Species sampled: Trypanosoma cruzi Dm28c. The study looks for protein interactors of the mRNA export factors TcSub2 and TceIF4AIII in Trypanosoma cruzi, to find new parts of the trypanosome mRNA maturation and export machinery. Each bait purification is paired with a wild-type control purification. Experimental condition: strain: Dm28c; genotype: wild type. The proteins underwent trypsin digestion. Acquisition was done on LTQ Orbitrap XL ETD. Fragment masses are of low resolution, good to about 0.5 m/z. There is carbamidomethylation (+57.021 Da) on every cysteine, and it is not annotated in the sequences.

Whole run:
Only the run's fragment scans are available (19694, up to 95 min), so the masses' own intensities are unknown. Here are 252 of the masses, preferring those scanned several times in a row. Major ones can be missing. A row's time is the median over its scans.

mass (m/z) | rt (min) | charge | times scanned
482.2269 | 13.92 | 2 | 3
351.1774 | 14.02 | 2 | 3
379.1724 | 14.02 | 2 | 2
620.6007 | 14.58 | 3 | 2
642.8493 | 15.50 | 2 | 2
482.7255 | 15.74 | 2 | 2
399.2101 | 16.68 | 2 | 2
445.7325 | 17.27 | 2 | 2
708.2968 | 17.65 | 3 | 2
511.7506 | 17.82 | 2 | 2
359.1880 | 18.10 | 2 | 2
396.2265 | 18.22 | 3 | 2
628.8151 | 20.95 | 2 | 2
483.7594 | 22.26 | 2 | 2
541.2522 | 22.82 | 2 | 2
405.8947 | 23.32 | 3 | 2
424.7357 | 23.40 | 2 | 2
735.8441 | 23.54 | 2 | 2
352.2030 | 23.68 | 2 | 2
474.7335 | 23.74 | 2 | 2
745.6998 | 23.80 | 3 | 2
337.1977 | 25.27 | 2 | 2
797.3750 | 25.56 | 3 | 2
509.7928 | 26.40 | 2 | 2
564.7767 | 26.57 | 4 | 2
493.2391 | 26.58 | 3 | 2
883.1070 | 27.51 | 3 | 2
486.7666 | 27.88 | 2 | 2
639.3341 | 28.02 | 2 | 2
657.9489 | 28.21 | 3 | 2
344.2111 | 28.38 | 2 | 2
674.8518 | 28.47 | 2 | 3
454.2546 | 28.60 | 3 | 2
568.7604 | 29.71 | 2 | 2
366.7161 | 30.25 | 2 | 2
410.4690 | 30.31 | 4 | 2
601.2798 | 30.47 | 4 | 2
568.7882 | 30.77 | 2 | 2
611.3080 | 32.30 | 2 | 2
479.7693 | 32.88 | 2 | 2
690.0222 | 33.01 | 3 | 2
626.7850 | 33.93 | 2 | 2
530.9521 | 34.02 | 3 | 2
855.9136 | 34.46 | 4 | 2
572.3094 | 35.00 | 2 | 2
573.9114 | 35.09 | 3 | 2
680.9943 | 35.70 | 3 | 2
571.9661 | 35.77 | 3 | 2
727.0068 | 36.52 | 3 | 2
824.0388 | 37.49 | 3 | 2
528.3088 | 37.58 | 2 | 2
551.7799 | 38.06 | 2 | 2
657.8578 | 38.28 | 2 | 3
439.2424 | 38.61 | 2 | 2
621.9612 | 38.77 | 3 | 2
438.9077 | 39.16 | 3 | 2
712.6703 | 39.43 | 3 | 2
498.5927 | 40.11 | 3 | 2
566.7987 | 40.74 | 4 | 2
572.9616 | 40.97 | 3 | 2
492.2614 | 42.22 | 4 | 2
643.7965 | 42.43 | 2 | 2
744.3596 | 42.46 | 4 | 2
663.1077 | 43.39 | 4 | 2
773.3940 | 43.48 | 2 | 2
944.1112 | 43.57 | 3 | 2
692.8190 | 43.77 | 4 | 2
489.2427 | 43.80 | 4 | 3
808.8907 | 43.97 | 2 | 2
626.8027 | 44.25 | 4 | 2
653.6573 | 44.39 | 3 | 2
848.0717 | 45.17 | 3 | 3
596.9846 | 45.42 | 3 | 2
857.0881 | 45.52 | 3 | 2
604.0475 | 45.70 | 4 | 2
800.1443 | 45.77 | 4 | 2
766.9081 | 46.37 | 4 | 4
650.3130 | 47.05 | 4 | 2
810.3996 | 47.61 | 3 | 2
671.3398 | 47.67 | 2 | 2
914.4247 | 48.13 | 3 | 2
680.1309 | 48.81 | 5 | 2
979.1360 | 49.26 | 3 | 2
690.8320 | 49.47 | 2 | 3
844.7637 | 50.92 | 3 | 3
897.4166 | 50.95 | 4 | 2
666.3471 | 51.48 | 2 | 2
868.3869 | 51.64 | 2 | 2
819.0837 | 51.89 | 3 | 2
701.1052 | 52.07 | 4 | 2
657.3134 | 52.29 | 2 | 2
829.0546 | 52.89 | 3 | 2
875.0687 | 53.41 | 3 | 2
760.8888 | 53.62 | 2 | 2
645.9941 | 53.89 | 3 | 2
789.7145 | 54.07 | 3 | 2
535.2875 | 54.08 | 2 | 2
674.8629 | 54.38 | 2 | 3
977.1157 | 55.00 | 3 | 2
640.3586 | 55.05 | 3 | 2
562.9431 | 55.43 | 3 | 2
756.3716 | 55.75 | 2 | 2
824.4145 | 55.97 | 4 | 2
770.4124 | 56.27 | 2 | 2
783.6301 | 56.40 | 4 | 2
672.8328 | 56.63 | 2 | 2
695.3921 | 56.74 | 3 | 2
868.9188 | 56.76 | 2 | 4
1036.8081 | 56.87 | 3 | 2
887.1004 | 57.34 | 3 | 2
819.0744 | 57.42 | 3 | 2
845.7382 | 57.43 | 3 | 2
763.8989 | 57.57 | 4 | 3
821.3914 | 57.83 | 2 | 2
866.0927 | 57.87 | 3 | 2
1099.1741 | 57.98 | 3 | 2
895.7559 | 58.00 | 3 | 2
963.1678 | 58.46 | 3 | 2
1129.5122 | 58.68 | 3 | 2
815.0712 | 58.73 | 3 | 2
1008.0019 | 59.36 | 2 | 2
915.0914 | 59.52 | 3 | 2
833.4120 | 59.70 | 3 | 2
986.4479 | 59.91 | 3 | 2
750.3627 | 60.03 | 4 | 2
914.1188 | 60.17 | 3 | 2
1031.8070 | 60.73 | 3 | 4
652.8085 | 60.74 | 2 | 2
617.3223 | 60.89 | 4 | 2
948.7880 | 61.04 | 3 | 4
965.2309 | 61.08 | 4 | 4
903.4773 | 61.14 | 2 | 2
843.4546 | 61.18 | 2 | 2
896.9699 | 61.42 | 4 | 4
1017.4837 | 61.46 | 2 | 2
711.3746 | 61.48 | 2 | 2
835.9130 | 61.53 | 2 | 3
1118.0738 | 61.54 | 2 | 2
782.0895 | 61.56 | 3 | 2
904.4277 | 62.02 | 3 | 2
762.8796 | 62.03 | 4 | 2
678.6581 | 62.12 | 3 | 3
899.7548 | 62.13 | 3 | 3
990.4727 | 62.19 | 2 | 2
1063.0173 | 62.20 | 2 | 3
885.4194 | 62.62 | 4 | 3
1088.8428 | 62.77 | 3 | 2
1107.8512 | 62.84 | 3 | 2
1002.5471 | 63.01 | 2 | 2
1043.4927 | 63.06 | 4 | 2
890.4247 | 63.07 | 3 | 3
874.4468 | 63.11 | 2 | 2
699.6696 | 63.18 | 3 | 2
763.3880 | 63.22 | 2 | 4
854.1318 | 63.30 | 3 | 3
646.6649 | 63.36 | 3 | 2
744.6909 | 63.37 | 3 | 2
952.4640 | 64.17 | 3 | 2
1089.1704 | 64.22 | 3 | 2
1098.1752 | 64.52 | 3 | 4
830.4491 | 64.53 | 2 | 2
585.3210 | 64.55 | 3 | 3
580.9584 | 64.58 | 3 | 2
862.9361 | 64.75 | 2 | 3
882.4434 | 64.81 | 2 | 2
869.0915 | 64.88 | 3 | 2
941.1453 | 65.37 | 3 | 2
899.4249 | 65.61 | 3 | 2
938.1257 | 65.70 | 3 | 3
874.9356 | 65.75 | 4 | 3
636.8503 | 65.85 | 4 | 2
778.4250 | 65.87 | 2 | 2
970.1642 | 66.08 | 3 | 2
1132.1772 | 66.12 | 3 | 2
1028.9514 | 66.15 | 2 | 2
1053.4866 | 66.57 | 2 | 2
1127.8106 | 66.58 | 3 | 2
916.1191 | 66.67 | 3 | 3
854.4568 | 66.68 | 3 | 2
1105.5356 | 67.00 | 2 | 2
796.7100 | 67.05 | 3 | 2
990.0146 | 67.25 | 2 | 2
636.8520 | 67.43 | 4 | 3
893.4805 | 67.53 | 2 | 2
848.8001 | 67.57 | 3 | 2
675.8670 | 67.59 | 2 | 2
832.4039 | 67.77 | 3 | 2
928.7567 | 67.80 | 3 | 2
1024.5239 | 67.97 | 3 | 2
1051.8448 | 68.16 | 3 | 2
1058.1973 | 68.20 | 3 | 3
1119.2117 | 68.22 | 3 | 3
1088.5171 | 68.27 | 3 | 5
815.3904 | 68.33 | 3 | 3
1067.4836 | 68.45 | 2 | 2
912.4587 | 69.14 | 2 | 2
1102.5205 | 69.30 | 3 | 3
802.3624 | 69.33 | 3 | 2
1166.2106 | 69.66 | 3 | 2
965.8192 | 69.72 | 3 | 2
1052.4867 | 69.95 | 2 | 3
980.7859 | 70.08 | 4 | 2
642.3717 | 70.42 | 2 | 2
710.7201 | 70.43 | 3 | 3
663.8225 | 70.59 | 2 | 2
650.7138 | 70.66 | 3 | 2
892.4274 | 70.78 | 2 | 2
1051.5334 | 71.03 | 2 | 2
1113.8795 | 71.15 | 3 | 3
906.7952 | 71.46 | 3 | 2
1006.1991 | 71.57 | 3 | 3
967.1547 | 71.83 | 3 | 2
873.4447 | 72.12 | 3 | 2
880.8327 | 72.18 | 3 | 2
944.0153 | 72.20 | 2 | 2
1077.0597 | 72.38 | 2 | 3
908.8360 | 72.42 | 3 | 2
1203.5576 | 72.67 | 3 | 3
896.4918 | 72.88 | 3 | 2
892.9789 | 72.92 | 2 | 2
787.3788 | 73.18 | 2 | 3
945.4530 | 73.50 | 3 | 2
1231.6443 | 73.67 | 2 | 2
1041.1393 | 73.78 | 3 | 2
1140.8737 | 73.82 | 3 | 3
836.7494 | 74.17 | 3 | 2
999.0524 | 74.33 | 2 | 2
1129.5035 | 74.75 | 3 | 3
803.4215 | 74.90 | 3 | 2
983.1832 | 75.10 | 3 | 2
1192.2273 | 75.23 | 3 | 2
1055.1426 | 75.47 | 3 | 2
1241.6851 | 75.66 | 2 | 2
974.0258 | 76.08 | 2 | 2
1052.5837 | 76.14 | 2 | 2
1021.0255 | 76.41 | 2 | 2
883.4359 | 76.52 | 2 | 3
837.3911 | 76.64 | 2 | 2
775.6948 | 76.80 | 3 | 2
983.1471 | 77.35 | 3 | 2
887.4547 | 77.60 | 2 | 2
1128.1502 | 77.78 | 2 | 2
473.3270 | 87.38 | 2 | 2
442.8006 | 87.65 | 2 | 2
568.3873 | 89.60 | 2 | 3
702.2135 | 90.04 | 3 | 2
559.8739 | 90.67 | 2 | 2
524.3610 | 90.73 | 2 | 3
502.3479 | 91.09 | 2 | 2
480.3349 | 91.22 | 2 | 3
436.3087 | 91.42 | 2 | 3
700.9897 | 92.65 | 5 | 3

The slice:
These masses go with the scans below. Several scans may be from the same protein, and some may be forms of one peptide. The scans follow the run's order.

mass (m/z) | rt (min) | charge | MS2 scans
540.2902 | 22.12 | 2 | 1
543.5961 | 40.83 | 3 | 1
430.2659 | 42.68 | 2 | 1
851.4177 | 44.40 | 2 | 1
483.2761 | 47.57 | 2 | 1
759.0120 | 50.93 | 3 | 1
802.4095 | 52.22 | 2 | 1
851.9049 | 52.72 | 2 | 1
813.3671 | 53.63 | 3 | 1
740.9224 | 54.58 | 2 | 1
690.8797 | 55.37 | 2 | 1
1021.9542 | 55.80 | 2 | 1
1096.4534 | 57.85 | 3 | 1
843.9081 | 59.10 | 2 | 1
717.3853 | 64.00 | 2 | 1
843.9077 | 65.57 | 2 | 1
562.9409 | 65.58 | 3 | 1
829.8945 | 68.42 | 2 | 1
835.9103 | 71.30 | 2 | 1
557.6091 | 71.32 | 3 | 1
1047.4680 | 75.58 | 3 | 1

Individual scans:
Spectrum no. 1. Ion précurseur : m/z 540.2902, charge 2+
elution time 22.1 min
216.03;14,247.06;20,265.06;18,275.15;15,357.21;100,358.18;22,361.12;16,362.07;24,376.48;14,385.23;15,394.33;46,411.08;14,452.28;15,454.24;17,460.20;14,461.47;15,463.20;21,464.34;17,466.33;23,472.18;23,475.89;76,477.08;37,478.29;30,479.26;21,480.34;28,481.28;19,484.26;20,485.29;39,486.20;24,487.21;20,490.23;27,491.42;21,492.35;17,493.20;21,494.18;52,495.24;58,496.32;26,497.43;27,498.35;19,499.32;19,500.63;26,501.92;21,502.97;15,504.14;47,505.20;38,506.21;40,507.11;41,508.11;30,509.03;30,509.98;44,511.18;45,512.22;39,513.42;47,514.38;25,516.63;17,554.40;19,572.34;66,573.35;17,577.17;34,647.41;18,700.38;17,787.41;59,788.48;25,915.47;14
Peptide: EYSQSKPLK - near certain
Protein: Adenosylhomocysteinase (TCDM_07587, V5B9M2)
Marked peaks: 265.06 = a2; 275.15 = b2-H2O; 357.21 = y3; 358.18 = y3 M+1; 362.07 = b3-H2O; 394.33 = y7^2+; 475.89 = y8^2+; 485.29 = y4; 490.23 = b4-H2O; 572.34 = y5; 573.35 = y5 M+1; 577.17 = b5-H2O; 700.38 = y6; 787.41 = y7; 788.48 = y7 M+1; 915.47 = b8-H2O

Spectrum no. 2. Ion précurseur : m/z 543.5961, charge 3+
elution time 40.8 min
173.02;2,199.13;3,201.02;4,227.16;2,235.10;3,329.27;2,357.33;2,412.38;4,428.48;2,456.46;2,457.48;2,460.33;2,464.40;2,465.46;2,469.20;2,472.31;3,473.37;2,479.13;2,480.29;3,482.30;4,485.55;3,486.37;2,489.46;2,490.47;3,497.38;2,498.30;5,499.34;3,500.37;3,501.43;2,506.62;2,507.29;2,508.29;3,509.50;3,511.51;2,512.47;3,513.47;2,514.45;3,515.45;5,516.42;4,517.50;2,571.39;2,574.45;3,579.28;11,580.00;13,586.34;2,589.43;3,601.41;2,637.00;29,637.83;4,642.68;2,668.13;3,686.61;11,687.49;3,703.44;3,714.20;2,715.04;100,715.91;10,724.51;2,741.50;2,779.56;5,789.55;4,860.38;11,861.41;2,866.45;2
Peptide: AEGVDVRPSYYMGGK - near certain
Protein: MPN domain-containing protein (C4B63_45g230, A0A2V2V4E3)
Marked peaks: 201.02 = b2; 472.31 = b5; 579.28 = y10^2+; 637.00 = y11^2+; 686.61 = y12^2+; 715.04 = y13^2+; 779.56 = y14^2+

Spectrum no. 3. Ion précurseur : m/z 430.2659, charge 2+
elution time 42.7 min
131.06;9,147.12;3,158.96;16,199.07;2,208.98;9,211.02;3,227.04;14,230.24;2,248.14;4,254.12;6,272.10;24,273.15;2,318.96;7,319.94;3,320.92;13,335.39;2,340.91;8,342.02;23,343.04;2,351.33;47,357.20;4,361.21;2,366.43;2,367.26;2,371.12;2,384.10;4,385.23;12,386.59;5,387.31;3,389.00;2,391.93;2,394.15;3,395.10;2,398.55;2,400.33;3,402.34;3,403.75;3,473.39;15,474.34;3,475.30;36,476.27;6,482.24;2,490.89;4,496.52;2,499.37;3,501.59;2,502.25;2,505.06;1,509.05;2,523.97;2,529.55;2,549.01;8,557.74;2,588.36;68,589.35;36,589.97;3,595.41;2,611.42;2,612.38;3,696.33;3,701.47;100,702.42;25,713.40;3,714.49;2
Peptide: SALINLTK - near certain
Protein: Glycosomal membrane protein (TCDM_14211, V5BEE7)
Marked peaks: 131.06 = a2; 147.12 = y1; 158.96 = b2; 248.14 = y2; 254.12 = b3-H2O; 272.10 = b3; 351.33 = y6^2+; 357.20 = a4; 361.21 = y3; 385.23 = b4; 475.30 = y4; 476.27 = y4 M+1; 482.24 = b5-NH3; 499.37 = b5; 588.36 = y5; 612.38 = b6; 696.33 = b7-NH3; 701.47 = y6; 702.42 = y6 M+1; 713.40 = b7; 714.49 = b7 M+1

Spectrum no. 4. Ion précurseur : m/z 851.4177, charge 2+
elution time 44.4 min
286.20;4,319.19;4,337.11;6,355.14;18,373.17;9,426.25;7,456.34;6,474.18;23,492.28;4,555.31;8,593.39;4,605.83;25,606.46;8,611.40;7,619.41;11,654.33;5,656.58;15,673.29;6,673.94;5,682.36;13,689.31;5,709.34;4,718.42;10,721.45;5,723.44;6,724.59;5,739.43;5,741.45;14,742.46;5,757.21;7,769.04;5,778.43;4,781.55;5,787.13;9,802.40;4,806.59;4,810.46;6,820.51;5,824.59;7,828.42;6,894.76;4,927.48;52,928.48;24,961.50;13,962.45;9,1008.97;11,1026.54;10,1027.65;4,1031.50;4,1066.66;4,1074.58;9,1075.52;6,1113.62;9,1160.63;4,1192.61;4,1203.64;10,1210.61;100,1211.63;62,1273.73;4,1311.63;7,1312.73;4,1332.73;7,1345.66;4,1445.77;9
Peptide: [+42.0106]-SSSSTPSVVSSVEAHAK - near certain
Protein: MPN domain-containing protein (C4B63_45g230, A0A2V2V4E3)
Marked peaks: 286.20 = b3-H2O; 337.11 = y3-H2O; 355.14 = y3; 373.17 = b4-H2O; 426.25 = y4; 474.18 = b5-H2O; 492.28 = b5; 555.31 = y5; 605.83 = y12^2+; 654.33 = y6; 656.58 = y13^2+; 723.44 = y7-H2O; 741.45 = y7; 742.46 = y7 M+1; 787.13 = y16^2+; 810.46 = y8-H2O; 828.42 = y8; 927.48 = y9; 928.48 = y9 M+1; 961.50 = b10; 962.45 = b10 M+1; 1026.54 = y10; 1027.65 = y10 M+1; 1031.50 = b11-NH3; 1113.62 = y11; 1192.61 = y12-H2O; 1210.61 = y12; 1211.63 = y12 M+1; 1311.63 = y13; 1312.73 = y13 M+1

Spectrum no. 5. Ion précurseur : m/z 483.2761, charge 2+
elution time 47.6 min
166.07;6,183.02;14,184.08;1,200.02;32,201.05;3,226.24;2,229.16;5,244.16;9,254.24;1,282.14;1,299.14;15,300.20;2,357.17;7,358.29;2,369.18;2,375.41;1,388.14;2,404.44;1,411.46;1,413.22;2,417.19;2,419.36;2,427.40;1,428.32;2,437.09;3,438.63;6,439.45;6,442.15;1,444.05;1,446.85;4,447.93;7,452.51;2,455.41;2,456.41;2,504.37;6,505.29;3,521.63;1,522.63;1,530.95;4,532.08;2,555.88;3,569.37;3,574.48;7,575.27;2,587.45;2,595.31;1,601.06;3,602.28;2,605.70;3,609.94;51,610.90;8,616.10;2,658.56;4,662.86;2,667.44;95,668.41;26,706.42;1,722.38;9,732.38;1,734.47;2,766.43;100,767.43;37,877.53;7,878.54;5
Peptide: AQVYFLPK - near certain
Protein: Adenosylhomocysteinase (TCDM_07587, V5B9M2)
Marked peaks: 183.02 = b2-NH3; 200.02 = b2; 244.16 = y2; 299.14 = b3; 357.17 = y3; 358.29 = y3 M+1; 447.93 = y7^2+; 504.37 = y4; 505.29 = y4 M+1; 667.44 = y5; 668.41 = y5 M+1; 722.38 = b6; 766.43 = y6; 767.43 = y6 M+1; 877.53 = y7-NH3; 878.54 = y7-NH3 M+1

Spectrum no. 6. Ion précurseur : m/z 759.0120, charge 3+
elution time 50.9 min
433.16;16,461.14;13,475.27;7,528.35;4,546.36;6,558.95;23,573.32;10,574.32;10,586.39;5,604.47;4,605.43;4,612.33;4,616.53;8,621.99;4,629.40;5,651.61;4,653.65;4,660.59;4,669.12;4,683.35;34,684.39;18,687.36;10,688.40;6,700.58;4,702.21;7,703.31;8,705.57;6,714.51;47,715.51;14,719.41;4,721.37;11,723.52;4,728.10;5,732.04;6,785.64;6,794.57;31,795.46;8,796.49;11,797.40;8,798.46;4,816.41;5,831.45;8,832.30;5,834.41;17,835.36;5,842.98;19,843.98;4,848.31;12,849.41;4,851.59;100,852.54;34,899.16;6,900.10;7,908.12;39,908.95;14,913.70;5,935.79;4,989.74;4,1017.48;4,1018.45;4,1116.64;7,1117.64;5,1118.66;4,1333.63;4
Peptide: [-17.0265]-QADYINCPVDGPFKPDHYR - near certain
Protein: Adenosylhomocysteinase (TCDM_07587, V5B9M2)
Marked peaks: 433.16 = a4; 461.14 = b4; 475.27 = y3; 558.95 = y9^2+; 573.32 = y4-NH3; 574.32 = b5; 616.53 = y10^2+; 687.36 = y5; 714.51 = y12^2+; 794.57 = y13^2+; 831.45 = b7-NH3; 832.30 = b7-NH3 M+1; 834.41 = b15-H2O^2+; 848.31 = b7; 849.41 = b7 M+1; 851.59 = y14^2+; 908.12 = y15^2+; 989.74 = y16^2+; 1116.64 = y9; 1117.64 = y9 M+1

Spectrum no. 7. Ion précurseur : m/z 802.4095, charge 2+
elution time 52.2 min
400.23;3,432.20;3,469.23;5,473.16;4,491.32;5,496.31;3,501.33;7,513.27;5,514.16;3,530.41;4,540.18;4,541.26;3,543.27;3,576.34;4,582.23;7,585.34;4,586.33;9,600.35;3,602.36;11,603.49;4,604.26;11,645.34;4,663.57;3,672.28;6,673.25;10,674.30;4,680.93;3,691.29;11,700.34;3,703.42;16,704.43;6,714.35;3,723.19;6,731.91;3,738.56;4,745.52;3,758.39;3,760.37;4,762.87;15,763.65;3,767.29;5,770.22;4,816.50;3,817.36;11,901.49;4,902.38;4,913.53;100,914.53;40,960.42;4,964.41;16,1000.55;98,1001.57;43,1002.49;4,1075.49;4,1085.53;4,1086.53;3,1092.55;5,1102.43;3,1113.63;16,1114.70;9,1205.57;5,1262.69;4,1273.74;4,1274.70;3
Peptide: AGDSCISPLTTNVLR - near certain
Protein: MPN domain-containing protein (C4B63_45g230, A0A2V2V4E3)
Marked peaks: 473.16 = b5-H2O; 501.33 = y4; 576.34 = a6; 585.34 = y5-NH3; 586.33 = b6-H2O; 602.36 = y5; 603.49 = y5 M+1; 604.26 = b6; 673.25 = b7-H2O; 674.30 = b7-H2O M+1; 691.29 = b7; 703.42 = y6; 704.43 = y6 M+1; 760.37 = a8; 816.50 = y7; 901.49 = b9; 913.53 = y8; 914.53 = y8 M+1; 1000.55 = y9; 1001.57 = y9 M+1; 1002.49 = b10; 1075.49 = a11; 1085.53 = b11-H2O; 1086.53 = b11-H2O M+1; 1113.63 = y10; 1114.70 = y10 M+1; 1273.74 = y11; 1274.70 = y11 M+1

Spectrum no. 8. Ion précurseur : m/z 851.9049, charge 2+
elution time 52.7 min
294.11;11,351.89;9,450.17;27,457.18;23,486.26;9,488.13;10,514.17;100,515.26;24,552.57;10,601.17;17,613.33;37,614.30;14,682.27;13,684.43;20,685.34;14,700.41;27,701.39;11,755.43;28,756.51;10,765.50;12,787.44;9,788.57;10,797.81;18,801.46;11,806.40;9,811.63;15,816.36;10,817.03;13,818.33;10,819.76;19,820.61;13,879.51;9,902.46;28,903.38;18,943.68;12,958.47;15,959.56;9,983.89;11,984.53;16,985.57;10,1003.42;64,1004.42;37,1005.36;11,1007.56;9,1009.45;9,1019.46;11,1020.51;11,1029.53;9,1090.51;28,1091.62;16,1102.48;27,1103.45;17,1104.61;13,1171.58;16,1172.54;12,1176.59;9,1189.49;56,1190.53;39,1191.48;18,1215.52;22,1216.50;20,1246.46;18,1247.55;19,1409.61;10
Peptide: DASDVLVTM[+15.9949]AAVGYM[+15.9949]K - near certain
Protein: Glycosomal membrane protein (TCDM_14211, V5BEE7)
Marked peaks: 294.11 = y2; 457.18 = y3; 488.13 = b5; 514.17 = y4; 515.26 = y4 M+1; 601.17 = b6; 613.33 = y5; 614.30 = y5 M+1; 682.27 = b7-H2O; 684.43 = y6; 700.41 = b7; 701.39 = b7 M+1; 755.43 = y7; 756.51 = y7 M+1; 801.46 = b8; 902.46 = y8; 903.38 = y8 M+1; 1003.42 = y9; 1004.42 = y9 M+1; 1019.46 = b10; 1090.51 = b11; 1091.62 = b11 M+1; 1102.48 = y10; 1103.45 = y10 M+1; 1171.58 = b12-H2O; 1172.54 = b12-H2O M+1; 1189.49 = b12; 1190.53 = b12 M+1; 1215.52 = y11; 1216.50 = y11 M+1; 1246.46 = b13; 1409.61 = b14

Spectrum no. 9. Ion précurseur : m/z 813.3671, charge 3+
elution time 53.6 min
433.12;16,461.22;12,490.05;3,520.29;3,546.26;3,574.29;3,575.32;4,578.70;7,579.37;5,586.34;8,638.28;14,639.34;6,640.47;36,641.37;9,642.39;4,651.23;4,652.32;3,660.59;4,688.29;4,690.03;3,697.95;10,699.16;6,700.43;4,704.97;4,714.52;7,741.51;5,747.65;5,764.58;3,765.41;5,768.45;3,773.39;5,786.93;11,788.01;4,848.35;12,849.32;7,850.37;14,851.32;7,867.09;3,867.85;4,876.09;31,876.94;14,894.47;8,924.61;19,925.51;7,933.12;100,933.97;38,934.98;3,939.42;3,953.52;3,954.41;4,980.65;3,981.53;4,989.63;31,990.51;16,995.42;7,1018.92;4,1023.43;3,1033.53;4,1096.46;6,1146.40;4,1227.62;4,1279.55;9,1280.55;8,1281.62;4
Against scan 6, this peptide measures about 163.07 Da heavier. Shared peaks include scan 6's b4, b5 and b7. Moved by the same mass, divided by the ion's charge: scan 6's y3 to 638.28 (y4 here), y5 to 850.37 (y6 here), y9 to 1279.55 (y10 here), y9^2+ to 640.47 (y10^2+ here), y10^2+ to 697.95 (y11^2+ here).
Peptide: [-17.0265]-QADYINCPVDGPFKPDHYRY - near certain
Protein: Adenosylhomocysteinase (TCDM_07587, V5B9M2)
Marked peaks: 433.12 = a4; 461.22 = b4; 546.26 = a5; 574.29 = b5; 638.28 = y4; 639.34 = y4 M+1; 640.47 = y10^2+; 688.29 = b6; 697.95 = y11^2+; 848.35 = b7; 849.32 = b7 M+1; 850.37 = y6; 851.32 = y6 M+1; 876.09 = y14^2+; 933.12 = y15^2+; 989.63 = y16^2+; 1279.55 = y10; 1280.55 = y10 M+1

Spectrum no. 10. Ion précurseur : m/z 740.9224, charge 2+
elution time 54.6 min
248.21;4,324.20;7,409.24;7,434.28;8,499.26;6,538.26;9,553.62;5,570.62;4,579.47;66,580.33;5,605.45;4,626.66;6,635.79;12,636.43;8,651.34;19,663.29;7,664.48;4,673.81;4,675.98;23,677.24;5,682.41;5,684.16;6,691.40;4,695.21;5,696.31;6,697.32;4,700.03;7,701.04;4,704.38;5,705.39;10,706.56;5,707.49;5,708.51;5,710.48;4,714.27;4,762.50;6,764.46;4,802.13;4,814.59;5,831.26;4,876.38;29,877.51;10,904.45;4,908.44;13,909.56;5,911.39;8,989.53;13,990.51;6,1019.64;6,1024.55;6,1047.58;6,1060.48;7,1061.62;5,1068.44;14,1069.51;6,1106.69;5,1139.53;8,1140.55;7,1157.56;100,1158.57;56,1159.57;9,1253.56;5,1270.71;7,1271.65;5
Peptide: LPIPAINVNDSVTK - near certain
Protein: Adenosylhomocysteinase (TCDM_07587, V5B9M2)
Marked peaks: 248.21 = y2; 324.20 = b3; 434.28 = y4; 579.47 = y11^2+; 605.45 = b6; 635.79 = y12^2+; 663.29 = y6; 691.40 = a7; 762.50 = y7; 876.38 = y8; 877.51 = y8 M+1; 989.53 = y9; 990.51 = y9 M+1; 1047.58 = b10; 1060.48 = y10; 1061.62 = y10 M+1; 1139.53 = y11-H2O; 1157.56 = y11; 1158.57 = y11 M+1; 1253.56 = y12-NH3; 1270.71 = y12; 1271.65 = y12 M+1

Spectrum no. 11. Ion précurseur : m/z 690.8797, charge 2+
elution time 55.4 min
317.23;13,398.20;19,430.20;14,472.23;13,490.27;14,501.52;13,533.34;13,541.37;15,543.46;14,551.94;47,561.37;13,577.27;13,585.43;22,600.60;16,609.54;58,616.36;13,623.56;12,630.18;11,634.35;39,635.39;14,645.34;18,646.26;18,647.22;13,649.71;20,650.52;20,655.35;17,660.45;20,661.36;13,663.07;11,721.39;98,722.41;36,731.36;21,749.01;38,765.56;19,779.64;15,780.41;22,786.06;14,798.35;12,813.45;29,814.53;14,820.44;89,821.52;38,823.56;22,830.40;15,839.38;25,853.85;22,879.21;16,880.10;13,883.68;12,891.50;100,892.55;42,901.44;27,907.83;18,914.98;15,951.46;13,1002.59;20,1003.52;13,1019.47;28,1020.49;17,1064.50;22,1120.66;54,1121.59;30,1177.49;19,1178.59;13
Peptide: YPTQAVSGFLIGK - near certain
Protein: MPN domain-containing protein (C4B63_45g230, A0A2V2V4E3)
Marked peaks: 317.23 = y3; 430.20 = y4; 472.23 = b4-H2O; 490.27 = b4; 551.94 = y11-H2O^2+; 577.27 = y5; 609.54 = y12^2+; 634.35 = y6; 635.39 = y6 M+1; 660.45 = b6; 721.39 = y7; 722.41 = y7 M+1; 820.44 = y8; 821.52 = y8 M+1; 891.50 = y9; 892.55 = y9 M+1; 951.46 = b9; 1019.47 = y10; 1020.49 = y10 M+1; 1064.50 = b10; 1120.66 = y11; 1121.59 = y11 M+1

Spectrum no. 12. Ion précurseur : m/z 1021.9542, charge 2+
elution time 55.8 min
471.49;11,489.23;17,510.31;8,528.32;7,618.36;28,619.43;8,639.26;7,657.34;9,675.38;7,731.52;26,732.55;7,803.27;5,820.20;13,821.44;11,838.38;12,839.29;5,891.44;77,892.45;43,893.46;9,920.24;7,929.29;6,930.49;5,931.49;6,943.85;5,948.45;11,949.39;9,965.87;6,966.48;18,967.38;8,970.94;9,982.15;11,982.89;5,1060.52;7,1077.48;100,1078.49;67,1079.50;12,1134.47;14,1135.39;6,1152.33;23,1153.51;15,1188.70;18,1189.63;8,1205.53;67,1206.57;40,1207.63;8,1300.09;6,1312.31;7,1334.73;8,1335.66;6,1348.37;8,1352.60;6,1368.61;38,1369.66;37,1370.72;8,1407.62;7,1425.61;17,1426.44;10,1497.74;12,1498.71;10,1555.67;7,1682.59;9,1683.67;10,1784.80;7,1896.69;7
Peptide: GETEEEYQWCIEQTLK - near certain
Protein: Adenosylhomocysteinase (TCDM_07587, V5B9M2)
Marked peaks: 489.23 = y4; 528.32 = b5-H2O; 618.36 = y5; 619.43 = y5 M+1; 657.34 = b6-H2O; 675.38 = b6; 731.52 = y6; 732.55 = y6 M+1; 820.20 = b7-H2O; 838.38 = b7; 839.29 = b7 M+1; 891.44 = y7; 892.45 = y7 M+1; 948.45 = b8-H2O; 966.48 = b8; 967.38 = b8 M+1; 1060.52 = y8-NH3; 1077.48 = y8; 1078.49 = y8 M+1; 1134.47 = b9-H2O; 1152.33 = b9; 1153.51 = b9 M+1; 1188.70 = y9-NH3; 1189.63 = y9-NH3 M+1; 1205.53 = y9; 1206.57 = y9 M+1; 1312.31 = b10; 1368.61 = y10; 1369.66 = y10 M+1; 1407.62 = b11-H2O; 1425.61 = b11; 1426.44 = b11 M+1; 1497.74 = y11; 1498.71 = y11 M+1; 1682.59 = b13; 1683.67 = b13 M+1; 1896.69 = b15

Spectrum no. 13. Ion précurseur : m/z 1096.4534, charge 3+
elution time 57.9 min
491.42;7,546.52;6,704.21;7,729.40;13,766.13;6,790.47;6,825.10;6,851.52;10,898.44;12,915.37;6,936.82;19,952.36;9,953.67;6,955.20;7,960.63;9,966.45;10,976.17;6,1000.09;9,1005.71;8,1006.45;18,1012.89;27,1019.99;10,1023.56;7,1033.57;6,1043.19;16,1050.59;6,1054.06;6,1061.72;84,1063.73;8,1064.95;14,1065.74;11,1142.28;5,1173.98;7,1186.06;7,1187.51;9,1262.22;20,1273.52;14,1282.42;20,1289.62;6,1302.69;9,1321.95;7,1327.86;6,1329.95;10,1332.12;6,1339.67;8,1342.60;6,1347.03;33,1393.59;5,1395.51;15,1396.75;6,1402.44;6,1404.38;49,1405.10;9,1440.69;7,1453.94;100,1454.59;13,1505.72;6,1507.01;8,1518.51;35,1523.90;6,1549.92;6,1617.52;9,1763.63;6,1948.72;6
Peptide: unassigned

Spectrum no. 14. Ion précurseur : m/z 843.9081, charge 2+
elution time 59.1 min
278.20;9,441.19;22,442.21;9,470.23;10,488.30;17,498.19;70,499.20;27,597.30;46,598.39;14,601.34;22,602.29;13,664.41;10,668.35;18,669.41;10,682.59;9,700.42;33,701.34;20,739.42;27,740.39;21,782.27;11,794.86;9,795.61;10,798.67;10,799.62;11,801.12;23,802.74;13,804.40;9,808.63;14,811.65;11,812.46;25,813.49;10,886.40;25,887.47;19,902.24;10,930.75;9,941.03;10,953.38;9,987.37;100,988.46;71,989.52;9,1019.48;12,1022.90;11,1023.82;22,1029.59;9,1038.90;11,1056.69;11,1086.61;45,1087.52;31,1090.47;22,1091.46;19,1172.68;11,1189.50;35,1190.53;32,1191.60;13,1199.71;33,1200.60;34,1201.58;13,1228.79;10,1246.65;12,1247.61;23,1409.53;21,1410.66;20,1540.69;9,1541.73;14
Against scan 8, the neutral mass is about 15.99 Da lighter. Shared peaks include that scan's b5, b6, b7, b10, b11, b12, b13 and b14. Shifted by that mass: that scan's y2 to 278.20, y3 to 441.19, y4 to 498.19, y5 to 597.30, y6 to 668.35.
Peptide: DASDVLVTM[+15.9949]AAVGYMK - near certain
Protein: Glycosomal membrane protein (TCDM_14211, V5BEE7)
Marked peaks: 278.20 = y2; 441.19 = y3; 470.23 = b5-H2O; 488.30 = b5; 498.19 = y4; 499.20 = y4 M+1; 597.30 = y5; 598.39 = y5 M+1; 601.34 = b6; 668.35 = y6; 669.41 = y6 M+1; 700.42 = b7; 701.34 = b7 M+1; 739.42 = y7; 886.40 = y8; 987.37 = y9; 988.46 = y9 M+1; 1019.48 = b10; 1086.61 = y10; 1087.52 = y10 M+1; 1090.47 = b11; 1091.46 = b11 M+1; 1189.50 = b12; 1190.53 = b12 M+1; 1199.71 = y11; 1246.65 = b13; 1409.53 = b14; 1410.66 = b14 M+1; 1540.69 = b15

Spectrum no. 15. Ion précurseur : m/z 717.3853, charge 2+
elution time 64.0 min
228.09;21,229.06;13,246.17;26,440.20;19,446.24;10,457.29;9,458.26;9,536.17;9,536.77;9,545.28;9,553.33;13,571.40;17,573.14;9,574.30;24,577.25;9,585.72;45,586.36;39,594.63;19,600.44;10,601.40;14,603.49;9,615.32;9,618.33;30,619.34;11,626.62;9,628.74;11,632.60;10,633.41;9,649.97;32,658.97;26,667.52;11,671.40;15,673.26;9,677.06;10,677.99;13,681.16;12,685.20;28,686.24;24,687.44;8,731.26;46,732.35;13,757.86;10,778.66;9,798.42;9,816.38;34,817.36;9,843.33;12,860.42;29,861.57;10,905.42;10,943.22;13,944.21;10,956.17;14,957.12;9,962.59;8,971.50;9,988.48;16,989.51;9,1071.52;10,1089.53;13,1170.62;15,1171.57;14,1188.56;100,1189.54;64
Peptide: VQLNYLEQTVQV - near certain
Protein: MPN domain-containing protein (C4B63_45g230, A0A2V2V4E3)
Marked peaks: 228.09 = b2; 246.17 = y2; 446.24 = y4; 574.30 = y5; 618.33 = b5; 619.34 = b5 M+1; 731.26 = b6; 732.35 = b6 M+1; 798.42 = y7-H2O; 816.38 = y7; 817.36 = y7 M+1; 860.42 = b7; 861.57 = b7 M+1; 971.50 = b8-NH3; 988.48 = b8; 989.51 = b8 M+1; 1071.52 = b9-H2O; 1089.53 = b9; 1170.62 = b10-H2O; 1188.56 = b10; 1189.54 = b10 M+1

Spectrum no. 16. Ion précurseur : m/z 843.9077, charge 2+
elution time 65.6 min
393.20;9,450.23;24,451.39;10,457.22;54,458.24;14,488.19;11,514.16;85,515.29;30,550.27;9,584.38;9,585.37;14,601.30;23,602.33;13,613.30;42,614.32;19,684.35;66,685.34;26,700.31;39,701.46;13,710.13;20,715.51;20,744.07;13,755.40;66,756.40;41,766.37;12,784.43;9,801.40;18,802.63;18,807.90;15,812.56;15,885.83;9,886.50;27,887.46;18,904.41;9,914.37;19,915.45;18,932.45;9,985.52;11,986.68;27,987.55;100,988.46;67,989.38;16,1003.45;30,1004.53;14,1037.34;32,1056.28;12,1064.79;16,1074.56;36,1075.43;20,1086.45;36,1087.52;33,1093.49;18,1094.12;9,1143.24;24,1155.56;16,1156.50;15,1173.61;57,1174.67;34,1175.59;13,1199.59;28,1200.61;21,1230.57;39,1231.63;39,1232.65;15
The same precursor as scan 14, but 6 min later. A modification may sit on another residue here, which would move the fragments between the two sites. Shared peaks include that scan's b5, b6, b7, y8, y9, y10 and y11.
Peptide: DASDVLVTMAAVGYM[+15.9949]K - near certain
Protein: Glycosomal membrane protein (TCDM_14211, V5BEE7)
Marked peaks: 457.22 = y3; 458.24 = y3 M+1; 488.19 = b5; 514.16 = y4; 515.29 = y4 M+1; 601.30 = b6; 613.30 = y5; 614.32 = y5 M+1; 684.35 = y6; 685.34 = y6 M+1; 700.31 = b7; 701.46 = b7 M+1; 755.40 = y7; 756.40 = y7 M+1; 801.40 = b8; 886.50 = y8; 887.46 = y8 M+1; 904.41 = a9; 914.37 = b9-H2O; 932.45 = b9; 985.52 = b10-H2O; 987.55 = y9; 988.46 = y9 M+1; 1003.45 = b10; 1004.53 = b10 M+1; 1074.56 = b11; 1075.43 = b11 M+1; 1086.45 = y10; 1155.56 = b12-H2O; 1173.61 = b12; 1174.67 = b12 M+1; 1199.59 = y11; 1200.61 = y11 M+1; 1230.57 = b13

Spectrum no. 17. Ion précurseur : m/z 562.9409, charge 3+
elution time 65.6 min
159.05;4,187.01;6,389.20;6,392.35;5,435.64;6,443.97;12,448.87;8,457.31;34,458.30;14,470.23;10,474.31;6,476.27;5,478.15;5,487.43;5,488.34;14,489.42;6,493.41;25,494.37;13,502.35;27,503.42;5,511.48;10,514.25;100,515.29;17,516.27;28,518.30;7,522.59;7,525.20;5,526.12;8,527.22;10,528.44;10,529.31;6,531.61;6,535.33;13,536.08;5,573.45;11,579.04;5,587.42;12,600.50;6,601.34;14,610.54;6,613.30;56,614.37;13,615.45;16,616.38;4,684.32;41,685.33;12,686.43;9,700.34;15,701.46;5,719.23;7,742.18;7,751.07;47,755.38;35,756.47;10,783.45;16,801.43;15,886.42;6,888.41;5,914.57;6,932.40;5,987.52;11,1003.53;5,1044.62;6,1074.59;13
Same neutral mass as scan 16, in a different charge state and at about the same time. The peaks in common include that scan's b11, y3, y4, y5, y6, y7, y8 and y9.
Peptide: DASDVLVTMAAVGYM[+15.9949]K - near certain
Protein: Glycosomal membrane protein (TCDM_14211, V5BEE7)
Marked peaks: 159.05 = a2; 187.01 = b2; 389.20 = b4; 392.35 = b8-H2O^2+; 443.97 = y8^2+; 457.31 = y3; 458.30 = y3 M+1; 470.23 = b5-H2O; 488.34 = b5; 489.42 = b5 M+1; 493.41 = b10-H2O^2+; 502.35 = b10^2+; 514.25 = y4; 515.29 = y4 M+1; 587.42 = b12^2+; 600.50 = y11^2+; 601.34 = b6; 613.30 = y5; 614.37 = y5 M+1; 684.32 = y6; 685.33 = y6 M+1; 700.34 = b7; 701.46 = b7 M+1; 751.07 = y14^2+; 755.38 = y7; 756.47 = y7 M+1; 783.45 = b8-H2O; 801.43 = b8; 886.42 = y8; 932.40 = b9; 987.52 = y9; 1003.53 = b10; 1074.59 = b11

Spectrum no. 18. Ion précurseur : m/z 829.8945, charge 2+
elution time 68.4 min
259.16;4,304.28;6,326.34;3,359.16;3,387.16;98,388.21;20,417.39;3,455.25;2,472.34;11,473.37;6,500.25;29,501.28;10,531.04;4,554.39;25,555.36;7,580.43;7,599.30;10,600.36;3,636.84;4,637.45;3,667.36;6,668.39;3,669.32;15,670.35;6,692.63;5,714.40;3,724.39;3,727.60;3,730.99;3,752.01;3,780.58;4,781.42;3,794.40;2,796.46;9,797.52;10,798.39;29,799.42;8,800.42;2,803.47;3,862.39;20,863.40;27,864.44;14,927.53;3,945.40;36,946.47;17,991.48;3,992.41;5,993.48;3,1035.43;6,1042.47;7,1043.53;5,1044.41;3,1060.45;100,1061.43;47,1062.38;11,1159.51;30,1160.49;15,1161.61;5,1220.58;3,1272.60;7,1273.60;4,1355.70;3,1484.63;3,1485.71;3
Peptide: [-17.0265]-QFQLVDFEDHLER - near certain
Protein: MPN domain-containing protein (C4B63_45g230, A0A2V2V4E3)
Marked peaks: 259.16 = b2; 304.28 = y2; 359.16 = a3; 387.16 = b3; 388.21 = b3 M+1; 472.34 = a4; 500.25 = b4; 501.28 = b4 M+1; 554.39 = y4; 555.36 = y4 M+1; 580.43 = y9^2+; 599.30 = b5; 600.36 = b5 M+1; 636.84 = y10^2+; 669.32 = y5; 670.35 = y5 M+1; 714.40 = b6; 798.39 = y6; 799.42 = y6 M+1; 927.53 = y7-H2O; 945.40 = y7; 946.47 = y7 M+1; 1042.47 = y8-H2O; 1043.53 = y8-H2O M+1; 1060.45 = y8; 1061.43 = y8 M+1; 1159.51 = y9; 1160.49 = y9 M+1; 1272.60 = y10; 1273.60 = y10 M+1; 1355.70 = b11; 1484.63 = b12; 1485.71 = b12 M+1

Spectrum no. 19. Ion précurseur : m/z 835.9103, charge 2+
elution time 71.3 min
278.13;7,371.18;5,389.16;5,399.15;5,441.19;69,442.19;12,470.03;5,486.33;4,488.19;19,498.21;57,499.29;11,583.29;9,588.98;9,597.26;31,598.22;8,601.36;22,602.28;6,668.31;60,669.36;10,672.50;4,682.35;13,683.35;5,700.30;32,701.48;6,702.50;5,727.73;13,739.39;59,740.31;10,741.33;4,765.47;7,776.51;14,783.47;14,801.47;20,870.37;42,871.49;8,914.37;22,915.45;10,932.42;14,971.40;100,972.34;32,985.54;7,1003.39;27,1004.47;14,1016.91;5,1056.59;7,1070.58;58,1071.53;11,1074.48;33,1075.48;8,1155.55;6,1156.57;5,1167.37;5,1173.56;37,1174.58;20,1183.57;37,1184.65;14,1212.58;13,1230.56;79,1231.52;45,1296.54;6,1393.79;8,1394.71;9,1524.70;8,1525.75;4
Against scan 16, the neutral mass is about 15.99 Da lighter. The peaks in common include scan 16's b6, b7, b8, b9, b10, b11, b12 and b13. Moved by the same mass: that scan's y3 to 441.19, y4 to 498.21, y5 to 597.26, y6 to 668.31, y7 to 739.39.
Peptide: DASDVLVTMAAVGYMK - near certain
Protein: Glycosomal membrane protein (TCDM_14211, V5BEE7)
Marked peaks: 278.13 = y2; 371.18 = b4-H2O; 389.16 = b4; 441.19 = y3; 442.19 = y3 M+1; 470.03 = b5-H2O; 486.33 = y9^2+; 488.19 = b5; 498.21 = y4; 499.29 = y4 M+1; 583.29 = b6-H2O or y11-H2O^2+; 597.26 = y5; 598.22 = y5 M+1; 601.36 = b6; 602.28 = b6 M+1; 668.31 = y6; 669.36 = y6 M+1; 682.35 = b7-H2O; 683.35 = b7-H2O M+1; 700.30 = b7; 701.48 = b7 M+1; 739.39 = y7; 740.31 = y7 M+1; 783.47 = b8-H2O; 801.47 = b8; 870.37 = y8; 871.49 = y8 M+1; 914.37 = b9-H2O; 915.45 = b9-H2O M+1; 932.42 = b9; 971.40 = y9; 972.34 = y9 M+1; 985.54 = b10-H2O; 1003.39 = b10; 1004.47 = b10 M+1; 1056.59 = b11-H2O; 1070.58 = y10; 1071.53 = y10 M+1; 1074.48 = b11; 1075.48 = b11 M+1; 1155.55 = b12-H2O; 1173.56 = b12; 1174.58 = b12 M+1; 1183.57 = y11; 1184.65 = y11 M+1; 1212.58 = b13-H2O; 1230.56 = b13; 1231.52 = b13 M+1; 1524.70 = b15; 1525.75 = b15 M+1

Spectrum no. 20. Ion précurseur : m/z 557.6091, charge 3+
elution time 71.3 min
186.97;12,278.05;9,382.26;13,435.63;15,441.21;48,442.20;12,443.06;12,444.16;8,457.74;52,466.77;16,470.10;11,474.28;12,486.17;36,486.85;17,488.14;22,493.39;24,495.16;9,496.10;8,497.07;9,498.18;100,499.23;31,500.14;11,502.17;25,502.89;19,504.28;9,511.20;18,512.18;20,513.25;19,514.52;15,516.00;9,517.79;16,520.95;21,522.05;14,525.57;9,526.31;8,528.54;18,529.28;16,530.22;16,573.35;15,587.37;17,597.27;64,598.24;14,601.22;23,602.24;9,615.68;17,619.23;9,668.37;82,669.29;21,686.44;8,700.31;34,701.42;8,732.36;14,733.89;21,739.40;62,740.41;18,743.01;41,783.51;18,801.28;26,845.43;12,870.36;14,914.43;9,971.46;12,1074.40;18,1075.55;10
The same neutral mass as scan 19, at another charge and at about the same time. The peaks in common include scan 19's y3, y4, y5, y6, y7, y8, y9 and y9^2+.
Peptide: DASDVLVTMAAVGYMK - near certain
Protein: Glycosomal membrane protein (TCDM_14211, V5BEE7)
Marked peaks: 186.97 = b2; 278.05 = y2; 435.63 = y8^2+; 441.21 = y3; 442.20 = y3 M+1; 457.74 = b9-H2O^2+; 466.77 = b9^2+; 470.10 = b5-H2O; 486.17 = y9^2+; 488.14 = b5; 493.39 = b10-H2O^2+; 498.18 = y4; 499.23 = y4 M+1; 502.17 = b10^2+; 587.37 = b12^2+; 597.27 = y5; 598.24 = y5 M+1; 601.22 = b6; 602.24 = b6 M+1; 615.68 = b13^2+; 668.37 = y6; 669.29 = y6 M+1; 700.31 = b7; 701.42 = b7 M+1; 739.40 = y7; 740.41 = y7 M+1; 743.01 = y14^2+; 801.28 = b8; 870.36 = y8; 914.43 = b9-H2O; 971.46 = y9; 1074.40 = b11; 1075.55 = b11 M+1

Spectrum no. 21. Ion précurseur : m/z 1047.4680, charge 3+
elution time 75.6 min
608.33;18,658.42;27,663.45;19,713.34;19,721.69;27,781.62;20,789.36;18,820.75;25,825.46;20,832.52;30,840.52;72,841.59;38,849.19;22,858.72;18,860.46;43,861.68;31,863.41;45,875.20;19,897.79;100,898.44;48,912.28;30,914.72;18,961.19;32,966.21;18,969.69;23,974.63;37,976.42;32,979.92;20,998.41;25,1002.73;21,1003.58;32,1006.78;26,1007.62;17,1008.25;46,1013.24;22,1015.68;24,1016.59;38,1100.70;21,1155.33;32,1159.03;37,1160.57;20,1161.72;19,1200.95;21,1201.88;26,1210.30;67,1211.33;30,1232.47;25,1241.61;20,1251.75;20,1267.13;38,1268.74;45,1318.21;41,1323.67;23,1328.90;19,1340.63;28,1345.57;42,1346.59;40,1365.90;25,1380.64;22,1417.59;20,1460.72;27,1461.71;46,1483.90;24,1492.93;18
Peptide: unassigned

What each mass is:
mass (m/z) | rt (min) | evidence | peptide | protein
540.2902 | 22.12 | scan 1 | EYSQSKPLK | Adenosylhomocysteinase (V5B9M2)
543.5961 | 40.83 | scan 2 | AEGVDVRPSYYMGGK | MPN domain-containing protein (A0A2V2V4E3)
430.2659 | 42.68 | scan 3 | SALINLTK | Glycosomal membrane protein (V5BEE7)
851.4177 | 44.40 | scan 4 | [+42.0106]-SSSSTPSVVSSVEAHAK | MPN domain-containing protein (A0A2V2V4E3)
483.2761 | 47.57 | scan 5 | AQVYFLPK | Adenosylhomocysteinase (V5B9M2)
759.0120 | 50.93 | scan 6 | [-17.0265]-QADYINCPVDGPFKPDHYR | Adenosylhomocysteinase (V5B9M2)
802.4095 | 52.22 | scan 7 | AGDSCISPLTTNVLR | MPN domain-containing protein (A0A2V2V4E3)
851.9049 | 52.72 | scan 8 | DASDVLVTM[+15.9949]AAVGYM[+15.9949]K | Glycosomal membrane protein (V5BEE7)
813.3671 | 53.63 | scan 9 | [-17.0265]-QADYINCPVDGPFKPDHYRY | Adenosylhomocysteinase (V5B9M2)
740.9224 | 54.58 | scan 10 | LPIPAINVNDSVTK | Adenosylhomocysteinase (V5B9M2)
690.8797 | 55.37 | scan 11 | YPTQAVSGFLIGK | MPN domain-containing protein (A0A2V2V4E3)
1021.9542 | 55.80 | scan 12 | GETEEEYQWCIEQTLK | Adenosylhomocysteinase (V5B9M2)
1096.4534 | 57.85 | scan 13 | unassigned | -
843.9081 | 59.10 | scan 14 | DASDVLVTM[+15.9949]AAVGYMK | Glycosomal membrane protein (V5BEE7)
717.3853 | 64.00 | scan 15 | VQLNYLEQTVQV | MPN domain-containing protein (A0A2V2V4E3)
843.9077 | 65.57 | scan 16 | DASDVLVTMAAVGYM[+15.9949]K | Glycosomal membrane protein (V5BEE7)
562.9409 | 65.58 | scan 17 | DASDVLVTMAAVGYM[+15.9949]K | Glycosomal membrane protein (V5BEE7)
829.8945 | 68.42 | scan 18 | [-17.0265]-QFQLVDFEDHLER | MPN domain-containing protein (A0A2V2V4E3)
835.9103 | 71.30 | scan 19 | DASDVLVTMAAVGYMK | Glycosomal membrane protein (V5BEE7)
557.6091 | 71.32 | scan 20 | DASDVLVTMAAVGYMK | Glycosomal membrane protein (V5BEE7)
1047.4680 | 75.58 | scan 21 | unassigned | -

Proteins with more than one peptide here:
- Scans 1, 5, 6, 9, 10 and 12: 6 peptides of Adenosylhomocysteinase (TCDM_07587, V5B9M2). These scans cover residues 35-43, 101-116, 172-185, 386-393 and 418-437 of its 437 residues.
- Scans 2, 4, 7, 11, 15 and 18: 6 peptides of MPN domain-containing protein (C4B63_45g230, A0A2V2V4E3). These scans cover residues 2-18, 26-38, 98-112, 135-149 and 191-215 of its 215 residues.
- Scans 3, 8, 14, 16, 17, 19 and 20: 2 peptides of Glycosomal membrane protein (TCDM_14211, V5BEE7). These scans cover residues 165-188 of its 218 residues.